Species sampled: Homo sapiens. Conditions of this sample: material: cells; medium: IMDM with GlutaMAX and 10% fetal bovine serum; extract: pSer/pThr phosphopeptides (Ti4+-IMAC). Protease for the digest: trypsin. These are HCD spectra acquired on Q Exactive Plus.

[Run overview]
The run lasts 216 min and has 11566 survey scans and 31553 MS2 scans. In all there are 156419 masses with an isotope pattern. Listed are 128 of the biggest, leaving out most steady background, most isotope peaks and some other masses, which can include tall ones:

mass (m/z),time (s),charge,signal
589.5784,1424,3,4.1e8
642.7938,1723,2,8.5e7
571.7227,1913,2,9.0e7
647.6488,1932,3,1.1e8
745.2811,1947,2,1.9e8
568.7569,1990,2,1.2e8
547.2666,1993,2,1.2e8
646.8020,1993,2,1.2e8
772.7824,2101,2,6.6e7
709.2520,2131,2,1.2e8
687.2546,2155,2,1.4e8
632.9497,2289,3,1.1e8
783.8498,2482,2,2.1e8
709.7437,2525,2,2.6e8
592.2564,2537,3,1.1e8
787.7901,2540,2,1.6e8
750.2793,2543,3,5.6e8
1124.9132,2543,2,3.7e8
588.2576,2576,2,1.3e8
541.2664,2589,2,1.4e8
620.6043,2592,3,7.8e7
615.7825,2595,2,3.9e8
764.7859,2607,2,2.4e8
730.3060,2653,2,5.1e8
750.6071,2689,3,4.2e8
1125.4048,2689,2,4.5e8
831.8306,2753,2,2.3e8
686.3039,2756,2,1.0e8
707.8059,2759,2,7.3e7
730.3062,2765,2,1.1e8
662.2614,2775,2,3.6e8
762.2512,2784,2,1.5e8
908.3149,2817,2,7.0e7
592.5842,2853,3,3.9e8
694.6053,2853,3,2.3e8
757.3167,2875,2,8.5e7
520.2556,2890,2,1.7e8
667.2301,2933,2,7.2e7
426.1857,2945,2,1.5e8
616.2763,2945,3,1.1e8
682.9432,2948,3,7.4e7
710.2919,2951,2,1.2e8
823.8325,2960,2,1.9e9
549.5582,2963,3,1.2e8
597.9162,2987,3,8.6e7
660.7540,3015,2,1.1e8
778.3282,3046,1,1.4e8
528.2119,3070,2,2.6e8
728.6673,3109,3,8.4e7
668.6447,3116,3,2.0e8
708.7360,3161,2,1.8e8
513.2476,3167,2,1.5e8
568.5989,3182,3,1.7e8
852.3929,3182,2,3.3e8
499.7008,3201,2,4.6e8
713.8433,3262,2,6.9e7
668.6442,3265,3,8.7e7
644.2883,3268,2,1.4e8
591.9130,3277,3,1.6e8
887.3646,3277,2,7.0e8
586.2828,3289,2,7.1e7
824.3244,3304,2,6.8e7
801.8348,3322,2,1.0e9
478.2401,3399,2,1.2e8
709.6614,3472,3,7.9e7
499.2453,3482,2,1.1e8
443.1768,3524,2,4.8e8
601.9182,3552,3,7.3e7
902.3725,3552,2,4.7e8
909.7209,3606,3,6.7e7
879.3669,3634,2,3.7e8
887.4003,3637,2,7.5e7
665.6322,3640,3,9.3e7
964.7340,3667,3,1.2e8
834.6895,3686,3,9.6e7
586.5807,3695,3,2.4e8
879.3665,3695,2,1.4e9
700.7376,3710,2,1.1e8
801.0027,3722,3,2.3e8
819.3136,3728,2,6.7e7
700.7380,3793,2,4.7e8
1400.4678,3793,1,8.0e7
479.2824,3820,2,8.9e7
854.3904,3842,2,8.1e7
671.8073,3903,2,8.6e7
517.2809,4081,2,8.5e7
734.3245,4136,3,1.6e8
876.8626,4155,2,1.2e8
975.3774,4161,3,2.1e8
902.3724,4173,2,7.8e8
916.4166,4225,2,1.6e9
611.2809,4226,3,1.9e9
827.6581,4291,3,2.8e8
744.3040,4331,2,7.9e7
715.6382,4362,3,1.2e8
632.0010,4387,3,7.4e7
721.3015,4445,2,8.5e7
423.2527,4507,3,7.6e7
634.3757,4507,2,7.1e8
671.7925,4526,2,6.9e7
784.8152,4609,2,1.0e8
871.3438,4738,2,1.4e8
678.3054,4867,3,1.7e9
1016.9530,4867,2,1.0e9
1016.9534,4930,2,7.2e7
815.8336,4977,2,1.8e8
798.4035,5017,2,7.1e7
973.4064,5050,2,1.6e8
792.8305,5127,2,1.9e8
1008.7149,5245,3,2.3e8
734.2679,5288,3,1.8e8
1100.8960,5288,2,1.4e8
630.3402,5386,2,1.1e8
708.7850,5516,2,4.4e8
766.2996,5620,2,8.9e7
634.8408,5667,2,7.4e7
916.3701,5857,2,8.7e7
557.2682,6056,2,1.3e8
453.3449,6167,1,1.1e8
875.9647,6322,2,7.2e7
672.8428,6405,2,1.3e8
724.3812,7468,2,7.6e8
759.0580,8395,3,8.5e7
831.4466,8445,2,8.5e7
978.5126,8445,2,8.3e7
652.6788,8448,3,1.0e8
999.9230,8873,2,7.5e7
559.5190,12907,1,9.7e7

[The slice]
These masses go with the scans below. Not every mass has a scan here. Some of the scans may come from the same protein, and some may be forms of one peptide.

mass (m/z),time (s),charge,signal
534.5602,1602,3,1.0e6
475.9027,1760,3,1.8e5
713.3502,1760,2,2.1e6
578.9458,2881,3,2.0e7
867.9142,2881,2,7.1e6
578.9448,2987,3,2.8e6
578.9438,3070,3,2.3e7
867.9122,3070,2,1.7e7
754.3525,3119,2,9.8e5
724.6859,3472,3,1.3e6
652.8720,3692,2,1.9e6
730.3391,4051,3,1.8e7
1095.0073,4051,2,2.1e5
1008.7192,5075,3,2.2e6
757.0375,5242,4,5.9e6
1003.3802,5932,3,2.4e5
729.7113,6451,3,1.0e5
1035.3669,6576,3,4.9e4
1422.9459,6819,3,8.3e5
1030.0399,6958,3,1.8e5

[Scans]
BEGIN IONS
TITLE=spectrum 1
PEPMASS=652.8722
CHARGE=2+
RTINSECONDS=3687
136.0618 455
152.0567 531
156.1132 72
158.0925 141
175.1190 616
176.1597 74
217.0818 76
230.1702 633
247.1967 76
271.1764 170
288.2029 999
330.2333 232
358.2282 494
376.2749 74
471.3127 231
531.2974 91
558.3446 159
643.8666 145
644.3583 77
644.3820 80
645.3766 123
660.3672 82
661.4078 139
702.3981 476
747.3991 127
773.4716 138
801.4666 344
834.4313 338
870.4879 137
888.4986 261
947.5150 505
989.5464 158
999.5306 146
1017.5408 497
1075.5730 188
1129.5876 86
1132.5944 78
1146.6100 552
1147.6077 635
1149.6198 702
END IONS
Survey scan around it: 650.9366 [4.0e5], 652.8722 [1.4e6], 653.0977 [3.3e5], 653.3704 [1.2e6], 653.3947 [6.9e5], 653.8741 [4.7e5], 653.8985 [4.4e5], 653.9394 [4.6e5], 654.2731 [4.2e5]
Ions assigned: 175.1190 -> y1; 288.2029 -> y2; 660.3672 -> y6; 747.3991 -> y7; 834.4313 -> y8; 947.5150 -> y9; 358.2282 -> b1; 471.3127 -> b2; 558.3446 -> b3; 645.3766 -> b4; 702.3981 -> b5; 801.4666 -> b6; 888.4986 -> b7; 1017.5408 -> b8; 158.0925 -> y1-NH3; 271.1764 -> y2-NH3; 870.4879 -> b7-H2O; 999.5306 -> b8-H2O; 330.2333 -> a1; 773.4716 -> a6; 989.5464 -> a8; 643.8666 -> prec-H2O++; 644.3583 -> prec-NH3++; 217.0818 -> internal SE; 230.1702 -> cleaved tag
First choice: [TMT6plex]-QLSSGVSEIR (99%)
From: Heat shock protein beta-1 (HSPB1, P04792)

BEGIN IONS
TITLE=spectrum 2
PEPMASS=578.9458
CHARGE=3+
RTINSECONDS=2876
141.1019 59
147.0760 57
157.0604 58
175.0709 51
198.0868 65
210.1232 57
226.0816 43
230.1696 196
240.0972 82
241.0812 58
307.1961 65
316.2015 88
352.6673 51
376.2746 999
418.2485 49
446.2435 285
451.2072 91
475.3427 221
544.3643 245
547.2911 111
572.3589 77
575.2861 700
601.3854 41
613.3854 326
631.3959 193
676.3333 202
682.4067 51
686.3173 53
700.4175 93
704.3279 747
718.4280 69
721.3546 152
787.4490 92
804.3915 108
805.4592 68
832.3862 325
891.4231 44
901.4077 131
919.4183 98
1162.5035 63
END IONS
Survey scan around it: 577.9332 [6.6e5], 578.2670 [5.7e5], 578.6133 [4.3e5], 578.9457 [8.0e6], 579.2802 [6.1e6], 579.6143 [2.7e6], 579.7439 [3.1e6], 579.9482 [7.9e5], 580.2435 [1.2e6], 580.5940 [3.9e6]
Ions assigned: 376.2746 -> y1; 475.3427 -> y2; 446.2435 -> b2; 575.2861 -> b3; 704.3279 -> b4; 832.3862 -> b5; 919.4183 -> b6; 544.3643 -> y3-H3PO4; 631.3959 -> y4-H3PO4; 316.2015 -> y4-H3PO4++; 718.4280 -> y5-H3PO4; 805.4592 -> y6-H3PO4; 686.3173 -> b4-H2O; 901.4077 -> b6-H2O; 1162.5035 -> b9-H3PO4; 418.2485 -> a2; 547.2911 -> a3; 676.3333 -> a4; 804.3915 -> a5; 891.4231 -> a6; 147.0760 -> internal SS-CO; 157.0604 -> internal SS-H2O; 175.0709 -> internal SS; 230.1696 -> cleaved tag
First choice: [TMT6plex]-SEEEQSSSS[Phospho]VK[TMT6plex] (90%); or [TMT6plex]-SEEEQSSS[Phospho]SVK[TMT6plex] (5%)
The site of the modification is ambiguous.
From: Heterogeneous nuclear ribonucleoproteins C1/C2 (HNRNPC, P07910)

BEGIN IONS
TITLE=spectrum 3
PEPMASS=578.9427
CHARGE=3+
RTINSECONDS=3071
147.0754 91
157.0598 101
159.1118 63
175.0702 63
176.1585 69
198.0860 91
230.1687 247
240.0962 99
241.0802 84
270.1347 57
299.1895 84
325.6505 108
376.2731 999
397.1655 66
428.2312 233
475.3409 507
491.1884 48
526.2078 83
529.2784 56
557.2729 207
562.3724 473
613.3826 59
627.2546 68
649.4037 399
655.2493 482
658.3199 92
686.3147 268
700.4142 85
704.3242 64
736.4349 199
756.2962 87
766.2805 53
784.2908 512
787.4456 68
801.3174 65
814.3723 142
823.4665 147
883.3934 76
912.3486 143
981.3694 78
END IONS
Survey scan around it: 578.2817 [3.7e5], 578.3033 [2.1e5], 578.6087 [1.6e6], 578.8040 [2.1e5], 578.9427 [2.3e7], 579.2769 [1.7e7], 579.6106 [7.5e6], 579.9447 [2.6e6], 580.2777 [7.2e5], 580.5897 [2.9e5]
Ions assigned: 376.2731 -> y1; 475.3409 -> y2; 562.3724 -> y3; 649.4037 -> y4; 736.4349 -> y5; 823.4665 -> y6; 397.1655 -> b1; 526.2078 -> b2; 655.2493 -> b3; 784.2908 -> b4; 912.3486 -> b5; 428.2312 -> b2-H3PO4; 557.2729 -> b3-H3PO4; 686.3147 -> b4-H3PO4; 766.2805 -> b4-H2O; 814.3723 -> b5-H3PO4; 981.3694 -> b6-H2O; 627.2546 -> a3; 756.2962 -> a4; 147.0754 -> internal SS-CO; 157.0598 -> internal SS-H2O; 175.0702 -> internal SS; 230.1687 -> cleaved tag
First choice: [TMT6plex]-S[Phospho]EEEQSSSSVK[TMT6plex] (99%)
From: Heterogeneous nuclear ribonucleoproteins C1/C2 (HNRNPC, P07910)

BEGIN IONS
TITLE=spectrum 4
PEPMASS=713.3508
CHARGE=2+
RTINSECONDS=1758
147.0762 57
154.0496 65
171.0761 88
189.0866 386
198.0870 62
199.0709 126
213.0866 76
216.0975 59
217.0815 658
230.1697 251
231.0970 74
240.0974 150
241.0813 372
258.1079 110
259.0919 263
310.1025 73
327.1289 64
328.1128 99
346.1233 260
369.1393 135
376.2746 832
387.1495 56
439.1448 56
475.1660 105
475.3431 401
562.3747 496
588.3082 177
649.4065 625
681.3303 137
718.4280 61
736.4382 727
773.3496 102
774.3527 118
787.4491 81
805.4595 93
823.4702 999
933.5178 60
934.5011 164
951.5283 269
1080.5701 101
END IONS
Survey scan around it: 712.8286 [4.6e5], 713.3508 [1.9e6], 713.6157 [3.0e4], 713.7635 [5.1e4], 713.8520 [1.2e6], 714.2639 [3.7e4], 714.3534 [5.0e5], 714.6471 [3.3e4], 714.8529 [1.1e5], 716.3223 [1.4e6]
Compared with scan 3, this peptide measures about 309.12 Da lighter. The peaks in common include scan 3's y1, y2, y3, y4, y5 and y6. Shifted by that mass: that scan's b2 to 217.0815, b3 to 346.1233, b4 to 475.1660.
Ions assigned: 376.2746 -> y1; 475.3431 -> y2; 562.3747 -> y3; 649.4065 -> y4; 736.4382 -> y5; 823.4702 -> y6; 951.5283 -> y7; 1080.5701 -> y8; 217.0815 -> b2; 346.1233 -> b3; 475.1660 -> b4; 718.4280 -> y5-H2O; 805.4595 -> y6-H2O; 933.5178 -> y7-H2O; 934.5011 -> y7-NH3; 199.0709 -> b2-H2O; 328.1128 -> b3-H2O; 189.0866 -> a2; 198.0870 -> internal QS-H2O; 216.0975 -> internal QS; 231.0970 -> internal EE-CO; 240.0974 -> internal EQ-H2O; 241.0813 -> internal EE-H2O; 258.1079 -> internal EQ; 259.0919 -> internal EE; 369.1393 -> internal EEQ-H2O; 387.1495 -> internal EEQ; 230.1697 -> cleaved tag
First choice: SEEEQSSSSVK[TMT6plex] (99%)
From: Heterogeneous nuclear ribonucleoproteins C1/C2 (HNRNPC, P07910)

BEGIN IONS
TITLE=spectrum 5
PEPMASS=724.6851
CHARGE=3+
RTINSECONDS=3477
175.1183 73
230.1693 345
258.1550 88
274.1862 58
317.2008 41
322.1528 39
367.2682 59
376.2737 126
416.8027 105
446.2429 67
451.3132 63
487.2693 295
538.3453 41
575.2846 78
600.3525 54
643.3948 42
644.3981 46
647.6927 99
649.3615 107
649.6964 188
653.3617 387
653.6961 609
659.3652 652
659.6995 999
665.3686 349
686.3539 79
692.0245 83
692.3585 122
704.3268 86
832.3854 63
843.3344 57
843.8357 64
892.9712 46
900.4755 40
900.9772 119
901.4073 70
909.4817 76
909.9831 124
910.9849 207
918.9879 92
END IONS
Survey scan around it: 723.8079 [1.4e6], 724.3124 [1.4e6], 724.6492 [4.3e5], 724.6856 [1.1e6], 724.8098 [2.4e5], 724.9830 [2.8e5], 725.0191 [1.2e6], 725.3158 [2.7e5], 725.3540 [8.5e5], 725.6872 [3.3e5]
Against scan 2, this peptide measures about 437.22 Da heavier. The peaks in common include that scan's b2, b3, b4, b5 and y1.
Ions assigned: 376.2737 -> y1; 367.2682 -> y2++; 416.8027 -> y3++; 317.2008 -> b1; 446.2429 -> b2; 575.2846 -> b3; 704.3268 -> b4; 832.3854 -> b5; 451.3132 -> y4-H3PO4++; 538.3453 -> y6-H3PO4++; 901.4073 -> b6-H3PO4; 692.0245 -> prec-H3PO4+++; 230.1693 -> cleaved tag; 692.3585 -> prec-H3PO4+++ M+1
First choice: [TMT6plex]-SEEEQS[Phospho]SSS[Phospho]VK[TMT6plex]K[TMT6plex] (55%); or [TMT6plex]-SEEEQS[Phospho]SS[Phospho]SVK[TMT6plex]K[TMT6plex] (10%); or [TMT6plex]-SEEEQS[Phospho]S[Phospho]SSVK[TMT6plex]K[TMT6plex] (10%); or [TMT6plex]-SEEEQSSS[Phospho]S[Phospho]VK[TMT6plex]K[TMT6plex] (5%)
The site of the modification is ambiguous.
From: Heterogeneous nuclear ribonucleoproteins C1/C2 (HNRNPC, P07910)

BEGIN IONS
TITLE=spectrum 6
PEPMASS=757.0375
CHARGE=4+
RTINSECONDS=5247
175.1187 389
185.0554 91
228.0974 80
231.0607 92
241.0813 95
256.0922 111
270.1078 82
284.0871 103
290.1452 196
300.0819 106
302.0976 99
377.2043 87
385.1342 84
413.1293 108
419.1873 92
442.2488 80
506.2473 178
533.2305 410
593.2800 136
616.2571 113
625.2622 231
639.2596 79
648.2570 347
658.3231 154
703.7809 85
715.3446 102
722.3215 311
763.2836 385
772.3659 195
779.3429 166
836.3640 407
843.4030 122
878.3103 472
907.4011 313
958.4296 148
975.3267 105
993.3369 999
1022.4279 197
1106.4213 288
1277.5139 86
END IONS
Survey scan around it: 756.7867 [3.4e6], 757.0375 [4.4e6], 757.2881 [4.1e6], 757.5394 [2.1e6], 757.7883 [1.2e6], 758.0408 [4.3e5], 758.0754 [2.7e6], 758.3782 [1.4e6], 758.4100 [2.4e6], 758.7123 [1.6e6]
Ions assigned: 175.1187 -> y1; 290.1452 -> y2; 419.1873 -> y3; 533.2305 -> y4; 648.2570 -> y5; 763.2836 -> y6; 878.3103 -> y7; 993.3369 -> y8; 1106.4213 -> y9; 377.2043 -> b1; 506.2473 -> b2; 593.2800 -> b3; 722.3215 -> b4; 779.3429 -> b5; 836.3640 -> b6; 907.4011 -> b7; 1022.4279 -> b8; 975.3267 -> y8-H2O; 442.2488 -> b2-CH4SO; 658.3231 -> b4-CH4SO; 715.3446 -> b5-CH4SO; 772.3659 -> b6-CH4SO; 843.4030 -> b7-CH4SO; 958.4296 -> b8-CH4SO; 1277.5139 -> b11-H3PO4; 231.0607 -> internal DD; 302.0976 -> internal ADD
First choice: [TMT6plex]-M[Oxidation]ESEGGADDS[Phospho]AEEGDLLDDDDNEDR with an M+1 precursor (99%)
From: Heterogeneous nuclear ribonucleoproteins C1/C2 (HNRNPC, P07910)

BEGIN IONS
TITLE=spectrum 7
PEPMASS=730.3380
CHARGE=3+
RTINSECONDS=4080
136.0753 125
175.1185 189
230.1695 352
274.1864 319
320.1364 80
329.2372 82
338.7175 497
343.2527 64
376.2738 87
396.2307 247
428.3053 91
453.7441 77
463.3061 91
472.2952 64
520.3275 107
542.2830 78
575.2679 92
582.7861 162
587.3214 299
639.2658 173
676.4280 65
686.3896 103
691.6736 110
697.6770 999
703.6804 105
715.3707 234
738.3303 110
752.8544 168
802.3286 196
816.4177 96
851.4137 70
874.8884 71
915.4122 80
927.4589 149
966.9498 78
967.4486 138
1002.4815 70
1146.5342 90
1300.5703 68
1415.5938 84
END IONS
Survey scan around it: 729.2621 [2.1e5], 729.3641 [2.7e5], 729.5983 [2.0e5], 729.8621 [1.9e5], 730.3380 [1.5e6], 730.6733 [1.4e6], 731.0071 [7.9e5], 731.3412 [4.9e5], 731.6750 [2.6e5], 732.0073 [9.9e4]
Ions assigned: 175.1185 -> y1; 274.1864 -> y2; 715.3707 -> y6; 816.4177 -> y7; 1002.4815 -> y9; 1146.5342 -> y11; 639.2658 -> b3; 802.3286 -> b4; 915.4122 -> b5; 575.2679 -> b3-CH4SO; 738.3303 -> b4-CH4SO; 851.4137 -> b5-CH4SO; 136.0753 -> Y immonium; 230.1695 -> cleaved tag
First choice: [TMT6plex]-M[Oxidation]M[Oxidation]DYLQGSGETPQTDVR (99%)
From: Neutral alpha-glucosidase AB (GANAB, Q14697)

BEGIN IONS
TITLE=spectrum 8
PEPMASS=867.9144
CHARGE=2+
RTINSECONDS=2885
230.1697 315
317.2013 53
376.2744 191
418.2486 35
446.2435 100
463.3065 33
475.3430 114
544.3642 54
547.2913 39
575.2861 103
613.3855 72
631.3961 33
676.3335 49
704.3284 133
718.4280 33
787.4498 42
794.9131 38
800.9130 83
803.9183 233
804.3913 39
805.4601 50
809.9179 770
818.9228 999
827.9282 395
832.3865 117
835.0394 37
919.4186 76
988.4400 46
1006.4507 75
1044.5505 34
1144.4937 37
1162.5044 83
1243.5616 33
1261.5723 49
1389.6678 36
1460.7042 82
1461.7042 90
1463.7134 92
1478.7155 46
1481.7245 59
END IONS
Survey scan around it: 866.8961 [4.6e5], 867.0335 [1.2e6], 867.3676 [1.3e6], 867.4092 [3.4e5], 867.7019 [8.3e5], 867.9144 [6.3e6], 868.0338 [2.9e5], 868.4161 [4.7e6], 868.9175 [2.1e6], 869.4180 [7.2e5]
The same neutral mass as scan 2, in a different charge state and at about the same time. Recurring here: scan 2's b2, b3, b4, b5, b6, y1 and y2.
Ions assigned: 376.2744 -> y1; 475.3430 -> y2; 317.2013 -> b1; 446.2435 -> b2; 575.2861 -> b3; 704.3284 -> b4; 832.3865 -> b5; 919.4186 -> b6; 1006.4507 -> b7; 544.3642 -> y3-H3PO4; 631.3961 -> y4-H3PO4; 718.4280 -> y5-H3PO4; 805.4601 -> y6-H3PO4; 988.4400 -> b7-H2O; 1162.5044 -> b9-H3PO4; 1261.5723 -> b10-H3PO4; 418.2486 -> a2; 547.2913 -> a3; 676.3335 -> a4; 804.3913 -> a5; 818.9228 -> prec-H3PO4++; 230.1697 -> cleaved tag
First choice: [TMT6plex]-SEEEQSSSS[Phospho]VK[TMT6plex] (95%)
From: Heterogeneous nuclear ribonucleoproteins C1/C2 (HNRNPC, P07910)

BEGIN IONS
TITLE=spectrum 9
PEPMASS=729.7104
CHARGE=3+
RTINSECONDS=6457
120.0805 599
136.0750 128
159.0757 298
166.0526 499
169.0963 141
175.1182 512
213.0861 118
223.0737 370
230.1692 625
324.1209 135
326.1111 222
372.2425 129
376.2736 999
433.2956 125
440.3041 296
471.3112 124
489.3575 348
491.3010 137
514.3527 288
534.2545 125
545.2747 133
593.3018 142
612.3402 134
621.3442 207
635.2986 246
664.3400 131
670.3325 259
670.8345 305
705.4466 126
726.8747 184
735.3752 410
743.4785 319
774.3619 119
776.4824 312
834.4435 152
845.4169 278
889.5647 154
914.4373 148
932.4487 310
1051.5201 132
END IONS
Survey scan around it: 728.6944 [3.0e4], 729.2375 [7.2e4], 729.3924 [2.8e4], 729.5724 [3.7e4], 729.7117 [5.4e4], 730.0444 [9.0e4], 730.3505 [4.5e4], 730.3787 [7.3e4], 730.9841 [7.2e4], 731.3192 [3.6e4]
Ions assigned: 175.1182 -> y1; 593.3018 -> y5; 664.3400 -> y6; 735.3752 -> y7; 834.4435 -> y8; 440.3041 -> b2; 705.4466 -> b5; 776.4824 -> b6; 889.5647 -> b7; 136.0750 -> Y immonium; 230.1692 -> cleaved tag
First choice: [TMT6plex]-PLPPAAIES[Phospho]PAVAAPAYSR (90%)
From: Heat shock protein beta-1 (HSPB1, P04792)

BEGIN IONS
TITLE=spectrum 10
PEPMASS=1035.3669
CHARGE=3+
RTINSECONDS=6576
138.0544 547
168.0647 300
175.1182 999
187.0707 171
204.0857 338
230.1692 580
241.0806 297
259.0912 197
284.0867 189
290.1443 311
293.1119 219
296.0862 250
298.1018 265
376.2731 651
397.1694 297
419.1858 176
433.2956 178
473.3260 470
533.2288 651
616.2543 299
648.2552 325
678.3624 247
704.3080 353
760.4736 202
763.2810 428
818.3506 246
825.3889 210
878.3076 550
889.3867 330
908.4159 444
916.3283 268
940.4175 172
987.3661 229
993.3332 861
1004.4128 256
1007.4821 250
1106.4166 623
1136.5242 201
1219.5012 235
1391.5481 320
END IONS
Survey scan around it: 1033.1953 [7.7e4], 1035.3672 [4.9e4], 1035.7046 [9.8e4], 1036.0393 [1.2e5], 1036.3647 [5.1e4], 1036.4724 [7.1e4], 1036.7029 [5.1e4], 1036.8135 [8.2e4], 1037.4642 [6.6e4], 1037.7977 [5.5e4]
Ions assigned: 175.1182 -> y1; 290.1443 -> y2; 419.1858 -> y3; 533.2288 -> y4; 648.2552 -> y5; 763.2810 -> y6; 878.3076 -> y7; 993.3332 -> y8; 1106.4166 -> y9; 1219.5012 -> y10; 1391.5481 -> y12; 916.3283 -> b6; 987.3661 -> b7; 704.3080 -> b4-H3PO4; 818.3506 -> b6-H3PO4; 889.3867 -> b7-H3PO4; 1004.4128 -> b8-H3PO4; 187.0707 -> internal EG; 241.0806 -> internal EE-H2O; 259.0912 -> internal EE; 230.1692 -> cleaved tag
First choice: [TMT6plex]-M[Oxidation]ES[Phospho]EGGADDS[Phospho]AEEGDLLDDDDNEDR (99%)
From: Heterogeneous nuclear ribonucleoproteins C1/C2 (HNRNPC, P07910)

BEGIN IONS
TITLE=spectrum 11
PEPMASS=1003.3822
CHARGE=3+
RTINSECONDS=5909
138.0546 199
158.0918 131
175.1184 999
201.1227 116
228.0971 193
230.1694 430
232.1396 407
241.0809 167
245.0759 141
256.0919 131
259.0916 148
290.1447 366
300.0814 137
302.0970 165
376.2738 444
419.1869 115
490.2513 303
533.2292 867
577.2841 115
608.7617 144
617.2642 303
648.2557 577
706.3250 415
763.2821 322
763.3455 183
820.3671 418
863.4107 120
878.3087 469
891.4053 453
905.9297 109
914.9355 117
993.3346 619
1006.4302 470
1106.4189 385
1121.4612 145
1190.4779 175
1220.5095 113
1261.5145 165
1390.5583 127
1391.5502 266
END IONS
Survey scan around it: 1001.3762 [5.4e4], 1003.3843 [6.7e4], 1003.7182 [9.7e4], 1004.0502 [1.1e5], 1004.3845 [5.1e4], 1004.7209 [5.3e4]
Compared with scan 10, the neutral mass is about 95.95 Da lighter. Shared peaks include that scan's y3, y4, y5, y6, y7, y8, y9 and y12. Moved by the same mass: scan 10's b6 to 820.3671, b7 to 891.4053.
Ions assigned: 175.1184 -> y1; 290.1447 -> y2; 419.1869 -> y3; 533.2292 -> y4; 648.2557 -> y5; 763.2821 -> y6; 878.3087 -> y7; 993.3346 -> y8; 1106.4189 -> y9; 1391.5502 -> y12; 490.2513 -> b2; 577.2841 -> b3; 706.3250 -> b4; 763.3455 -> b5; 820.3671 -> b6; 891.4053 -> b7; 1006.4302 -> b8; 1121.4612 -> b9; 158.0918 -> y1-NH3; 1190.4779 -> b10-H3PO4; 1261.5145 -> b11-H3PO4; 1390.5583 -> b12-H3PO4; 863.4107 -> a7; 241.0809 -> internal EE-H2O; 245.0759 -> internal ED; 259.0916 -> internal EE; 302.0970 -> internal ADD; 230.1694 -> cleaved tag
First choice: [TMT6plex]-MESEGGADDS[Phospho]AEEGDLLDDDDNEDR (99%)
From: Heterogeneous nuclear ribonucleoproteins C1/C2 (HNRNPC, P07910)

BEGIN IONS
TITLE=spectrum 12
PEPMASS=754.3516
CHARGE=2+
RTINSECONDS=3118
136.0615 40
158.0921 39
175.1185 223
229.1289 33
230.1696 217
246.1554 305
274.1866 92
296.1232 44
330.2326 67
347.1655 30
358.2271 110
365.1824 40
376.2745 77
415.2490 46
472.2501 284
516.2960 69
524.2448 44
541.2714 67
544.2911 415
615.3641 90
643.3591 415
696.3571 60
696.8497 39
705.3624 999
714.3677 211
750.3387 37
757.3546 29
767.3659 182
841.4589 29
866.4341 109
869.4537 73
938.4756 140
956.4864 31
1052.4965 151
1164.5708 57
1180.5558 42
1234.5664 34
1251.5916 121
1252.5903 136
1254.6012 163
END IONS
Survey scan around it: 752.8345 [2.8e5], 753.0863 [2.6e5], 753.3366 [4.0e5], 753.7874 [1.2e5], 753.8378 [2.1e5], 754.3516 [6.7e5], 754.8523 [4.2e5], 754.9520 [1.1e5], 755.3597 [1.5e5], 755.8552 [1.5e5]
Ions assigned: 175.1185 -> y1; 246.1554 -> y2; 472.2501 -> y4; 358.2271 -> b1; 415.2490 -> b2; 544.2911 -> b3; 643.3591 -> b4; 869.4537 -> b6; 158.0921 -> y1-NH3; 229.1289 -> y2-NH3; 541.2714 -> y5-H3PO4; 767.3659 -> y7-H3PO4; 866.4341 -> y8-H3PO4; 1052.4965 -> y10-H3PO4; 938.4756 -> b7-H3PO4; 1164.5708 -> b9-H3PO4; 330.2326 -> a1; 516.2960 -> a3; 615.3641 -> a4; 841.4589 -> a6; 705.3624 -> prec-H3PO4++; 230.1696 -> cleaved tag
First choice: [TMT6plex]-QGEVPES[Phospho]PEAR (99%)
From: Nuclear body protein SP140-like protein (SP140L, Q9H930)

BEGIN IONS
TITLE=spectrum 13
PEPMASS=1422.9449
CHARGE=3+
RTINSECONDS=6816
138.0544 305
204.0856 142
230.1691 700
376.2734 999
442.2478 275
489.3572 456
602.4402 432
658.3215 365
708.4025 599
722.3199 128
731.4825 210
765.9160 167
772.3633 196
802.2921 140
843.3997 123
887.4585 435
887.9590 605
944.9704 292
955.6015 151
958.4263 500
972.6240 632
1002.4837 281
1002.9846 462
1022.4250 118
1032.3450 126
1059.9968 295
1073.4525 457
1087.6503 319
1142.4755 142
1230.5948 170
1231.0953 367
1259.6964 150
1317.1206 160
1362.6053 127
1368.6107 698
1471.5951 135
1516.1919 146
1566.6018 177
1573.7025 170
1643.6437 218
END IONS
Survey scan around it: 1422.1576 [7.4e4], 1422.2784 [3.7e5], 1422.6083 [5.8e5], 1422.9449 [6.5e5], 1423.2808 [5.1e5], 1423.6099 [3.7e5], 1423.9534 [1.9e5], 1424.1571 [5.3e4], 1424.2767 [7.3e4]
Ions assigned: 376.2734 -> y1; 489.3572 -> y2; 602.4402 -> y3; 731.4825 -> y4; 972.6240 -> y6; 1087.6503 -> y7; 1259.6964 -> y9; 708.4025 -> y10++; 765.9160 -> y11++; 887.4585 -> y13++; 944.9704 -> y14++; 1002.4837 -> y15++; 1059.9968 -> y16++; 1230.5948 -> y19++; 722.3199 -> b4; 1022.4250 -> b8; 955.6015 -> y6-NH3; 442.2478 -> b2-CH4SO; 658.3215 -> b4-CH4SO; 772.3633 -> b6-CH4SO; 843.3997 -> b7-CH4SO; 958.4263 -> b8-CH4SO; 1073.4525 -> b9-CH4SO; 230.1691 -> cleaved tag; 887.9590 -> y13++ M+1; 1002.9846 -> y15++ M+1; 1231.0953 -> y19++ M+1
First choice: [TMT6plex]-M[Oxidation]ESEGGADDS[Phospho]AEEGDLLDDDDNEDRGDDQLELIK[TMT6plex] with an M+2 precursor (90%)
From: Heterogeneous nuclear ribonucleoproteins C1/C2 (HNRNPC, P07910)

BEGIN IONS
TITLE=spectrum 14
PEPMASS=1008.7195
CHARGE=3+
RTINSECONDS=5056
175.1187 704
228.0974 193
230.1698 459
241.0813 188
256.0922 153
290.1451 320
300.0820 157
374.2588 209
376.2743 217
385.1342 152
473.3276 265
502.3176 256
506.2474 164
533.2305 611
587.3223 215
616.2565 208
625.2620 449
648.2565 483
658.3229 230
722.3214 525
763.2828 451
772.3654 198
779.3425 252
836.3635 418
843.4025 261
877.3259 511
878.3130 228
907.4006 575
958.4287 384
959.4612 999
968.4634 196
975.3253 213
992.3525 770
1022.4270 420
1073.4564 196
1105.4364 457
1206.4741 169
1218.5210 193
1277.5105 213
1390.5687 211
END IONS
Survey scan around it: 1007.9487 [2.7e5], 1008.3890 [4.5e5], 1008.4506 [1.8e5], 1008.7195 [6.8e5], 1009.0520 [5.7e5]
Compared with scan 10, this peptide measures about 79.94 Da lighter. Shared peaks include that scan's y1, y2, y4, y5, y6 and y7.
Ions assigned: 175.1187 -> y1; 290.1451 -> y2; 533.2305 -> y4; 648.2565 -> y5; 763.2828 -> y6; 878.3130 -> y7; 506.2474 -> b2; 722.3214 -> b4; 779.3425 -> b5; 836.3635 -> b6; 907.4006 -> b7; 1022.4270 -> b8; 975.3253 -> y8-H2O; 658.3229 -> b4-CH4SO; 772.3654 -> b6-CH4SO; 843.4025 -> b7-CH4SO; 958.4287 -> b8-CH4SO; 1073.4564 -> b9-CH4SO; 1206.4741 -> b10-H3PO4; 1277.5105 -> b11-H3PO4; 230.1698 -> cleaved tag
First choice: [TMT6plex]-M[Oxidation]ESEGGADDS[Phospho]AEEGDLLDDDDNEDR (90%)
From: Heterogeneous nuclear ribonucleoproteins C1/C2 (HNRNPC, P07910)

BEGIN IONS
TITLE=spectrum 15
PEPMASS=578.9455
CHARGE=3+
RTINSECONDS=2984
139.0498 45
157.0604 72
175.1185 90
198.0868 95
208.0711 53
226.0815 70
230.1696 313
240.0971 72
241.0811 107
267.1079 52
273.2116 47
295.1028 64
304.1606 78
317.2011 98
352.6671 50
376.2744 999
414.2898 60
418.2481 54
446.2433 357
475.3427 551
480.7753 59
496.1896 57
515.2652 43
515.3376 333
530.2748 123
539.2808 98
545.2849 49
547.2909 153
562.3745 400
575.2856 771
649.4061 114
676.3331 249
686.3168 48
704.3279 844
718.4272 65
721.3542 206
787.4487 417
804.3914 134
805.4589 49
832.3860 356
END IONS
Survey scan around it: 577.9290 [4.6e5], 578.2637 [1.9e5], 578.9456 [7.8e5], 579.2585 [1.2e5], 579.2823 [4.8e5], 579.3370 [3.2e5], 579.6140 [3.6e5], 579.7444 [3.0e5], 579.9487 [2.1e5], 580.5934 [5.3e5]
Same neutral mass as scan 8, at another charge, but 2 min later. A modification may sit on another residue here, which would move the fragments between the two sites. Recurring here: that scan's b1, b2, b3, b4, b5, y1 and y2.
Ions assigned: 376.2744 -> y1; 475.3427 -> y2; 562.3745 -> y3; 649.4061 -> y4; 317.2011 -> b1; 446.2433 -> b2; 575.2856 -> b3; 704.3279 -> b4; 832.3860 -> b5; 718.4272 -> y5-H3PO4; 805.4589 -> y6-H3PO4; 686.3168 -> b4-H2O; 418.2481 -> a2; 547.2909 -> a3; 676.3331 -> a4; 804.3914 -> a5; 230.1696 -> cleaved tag
First choice: [TMT6plex]-SEEEQSS[Phospho]SSVK[TMT6plex] (75%); or [TMT6plex]-SEEEQS[Phospho]SSSVK[TMT6plex] (20%)
The site of the modification is ambiguous.
From: Heterogeneous nuclear ribonucleoproteins C1/C2 (HNRNPC, P07910)

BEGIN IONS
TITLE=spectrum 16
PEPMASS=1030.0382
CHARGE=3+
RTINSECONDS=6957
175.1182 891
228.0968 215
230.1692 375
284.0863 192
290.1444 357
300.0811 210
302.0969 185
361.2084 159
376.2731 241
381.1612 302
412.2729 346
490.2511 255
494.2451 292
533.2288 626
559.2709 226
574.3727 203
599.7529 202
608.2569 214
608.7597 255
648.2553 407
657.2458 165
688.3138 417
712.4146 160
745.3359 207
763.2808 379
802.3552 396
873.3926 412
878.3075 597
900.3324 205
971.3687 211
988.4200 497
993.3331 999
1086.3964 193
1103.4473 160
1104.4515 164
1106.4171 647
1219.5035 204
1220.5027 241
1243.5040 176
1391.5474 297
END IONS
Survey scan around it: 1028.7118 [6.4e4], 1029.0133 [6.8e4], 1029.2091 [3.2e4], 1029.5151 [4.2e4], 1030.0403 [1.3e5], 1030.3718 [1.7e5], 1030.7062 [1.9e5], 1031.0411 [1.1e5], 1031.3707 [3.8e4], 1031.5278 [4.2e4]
Against scan 11, the neutral mass is about 79.97 Da heavier. Shared peaks include scan 11's y2, y4, y5, y6, y7, y8, y9 and y12. Shifted by that mass: scan 11's b3 to 657.2458, b6 to 900.3324, b7 to 971.3687, b8 to 1086.3964.
Ions assigned: 175.1182 -> y1; 290.1444 -> y2; 533.2288 -> y4; 648.2553 -> y5; 763.2808 -> y6; 878.3075 -> y7; 993.3331 -> y8; 1106.4171 -> y9; 1219.5035 -> y10; 1391.5474 -> y12; 361.2084 -> b1; 490.2511 -> b2; 657.2458 -> b3; 900.3324 -> b6; 971.3687 -> b7; 1086.3964 -> b8; 559.2709 -> b3-H3PO4; 688.3138 -> b4-H3PO4; 745.3359 -> b5-H3PO4; 802.3552 -> b6-H3PO4; 873.3926 -> b7-H3PO4; 988.4200 -> b8-H3PO4; 1103.4473 -> b9-H3PO4; 302.0969 -> internal ADD; 230.1692 -> cleaved tag; 1104.4515 -> b9-H3PO4 M+1; 1220.5027 -> y10 M+1
First choice: [TMT6plex]-MES[Phospho]EGGADDS[Phospho]AEEGDLLDDDDNEDR (99%)
From: Heterogeneous nuclear ribonucleoproteins C1/C2 (HNRNPC, P07910)

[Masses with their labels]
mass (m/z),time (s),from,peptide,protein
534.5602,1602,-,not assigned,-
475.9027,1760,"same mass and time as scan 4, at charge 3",SEEEQSSSSVK[TMT6plex],HNRNPC
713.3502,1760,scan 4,SEEEQSSSSVK[TMT6plex],HNRNPC
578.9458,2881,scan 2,[TMT6plex]-SEEEQSSSS[Phospho]VK[TMT6plex] (site uncertain),HNRNPC
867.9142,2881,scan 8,[TMT6plex]-SEEEQSSSS[Phospho]VK[TMT6plex],HNRNPC
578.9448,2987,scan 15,[TMT6plex]-SEEEQSS[Phospho]SSVK[TMT6plex] (site uncertain),HNRNPC
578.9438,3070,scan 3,[TMT6plex]-S[Phospho]EEEQSSSSVK[TMT6plex],HNRNPC
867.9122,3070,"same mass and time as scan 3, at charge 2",[TMT6plex]-S[Phospho]EEEQSSSSVK[TMT6plex],HNRNPC
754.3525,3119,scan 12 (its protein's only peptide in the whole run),[TMT6plex]-QGEVPES[Phospho]PEAR,SP140L (rests on one peptide)
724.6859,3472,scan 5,[TMT6plex]-SEEEQS[Phospho]SSS[Phospho]VK[TMT6plex]K[TMT6plex] (site uncertain),HNRNPC
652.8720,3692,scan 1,[TMT6plex]-QLSSGVSEIR,HSPB1
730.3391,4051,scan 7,[TMT6plex]-M[Oxidation]M[Oxidation]DYLQGSGETPQTDVR,GANAB
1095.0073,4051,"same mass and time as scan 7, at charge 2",[TMT6plex]-M[Oxidation]M[Oxidation]DYLQGSGETPQTDVR,GANAB
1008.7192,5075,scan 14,[TMT6plex]-M[Oxidation]ESEGGADDS[Phospho]AEEGDLLDDDDNEDR,HNRNPC
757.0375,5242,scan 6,[TMT6plex]-M[Oxidation]ESEGGADDS[Phospho]AEEGDLLDDDDNEDR with an M+1 precursor,HNRNPC
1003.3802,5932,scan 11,[TMT6plex]-MESEGGADDS[Phospho]AEEGDLLDDDDNEDR,HNRNPC
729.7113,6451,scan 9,[TMT6plex]-PLPPAAIES[Phospho]PAVAAPAYSR,HSPB1
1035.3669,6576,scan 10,[TMT6plex]-M[Oxidation]ES[Phospho]EGGADDS[Phospho]AEEGDLLDDDDNEDR,HNRNPC
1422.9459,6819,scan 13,[TMT6plex]-M[Oxidation]ESEGGADDS[Phospho]AEEGDLLDDDDNEDRGDDQLELIK[TMT6plex] with an M+2 precursor,HNRNPC
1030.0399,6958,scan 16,[TMT6plex]-MES[Phospho]EGGADDS[Phospho]AEEGDLLDDDDNEDR,HNRNPC

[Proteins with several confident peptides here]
- Scans 1 and 9: 2 peptides of Heat shock protein beta-1 (HSPB1, P04792). These scans cover residues 57-75 and 80-89 of its 205 residues.
- Scans 2, 3, 4, 5, 6, 8, 10, 11, 13, 14, 15 and 16: 4 peptides of Heterogeneous nuclear ribonucleoproteins C1/C2 (HNRNPC, P07910). These scans cover residues 233-244 and 251-284 of its 306 residues.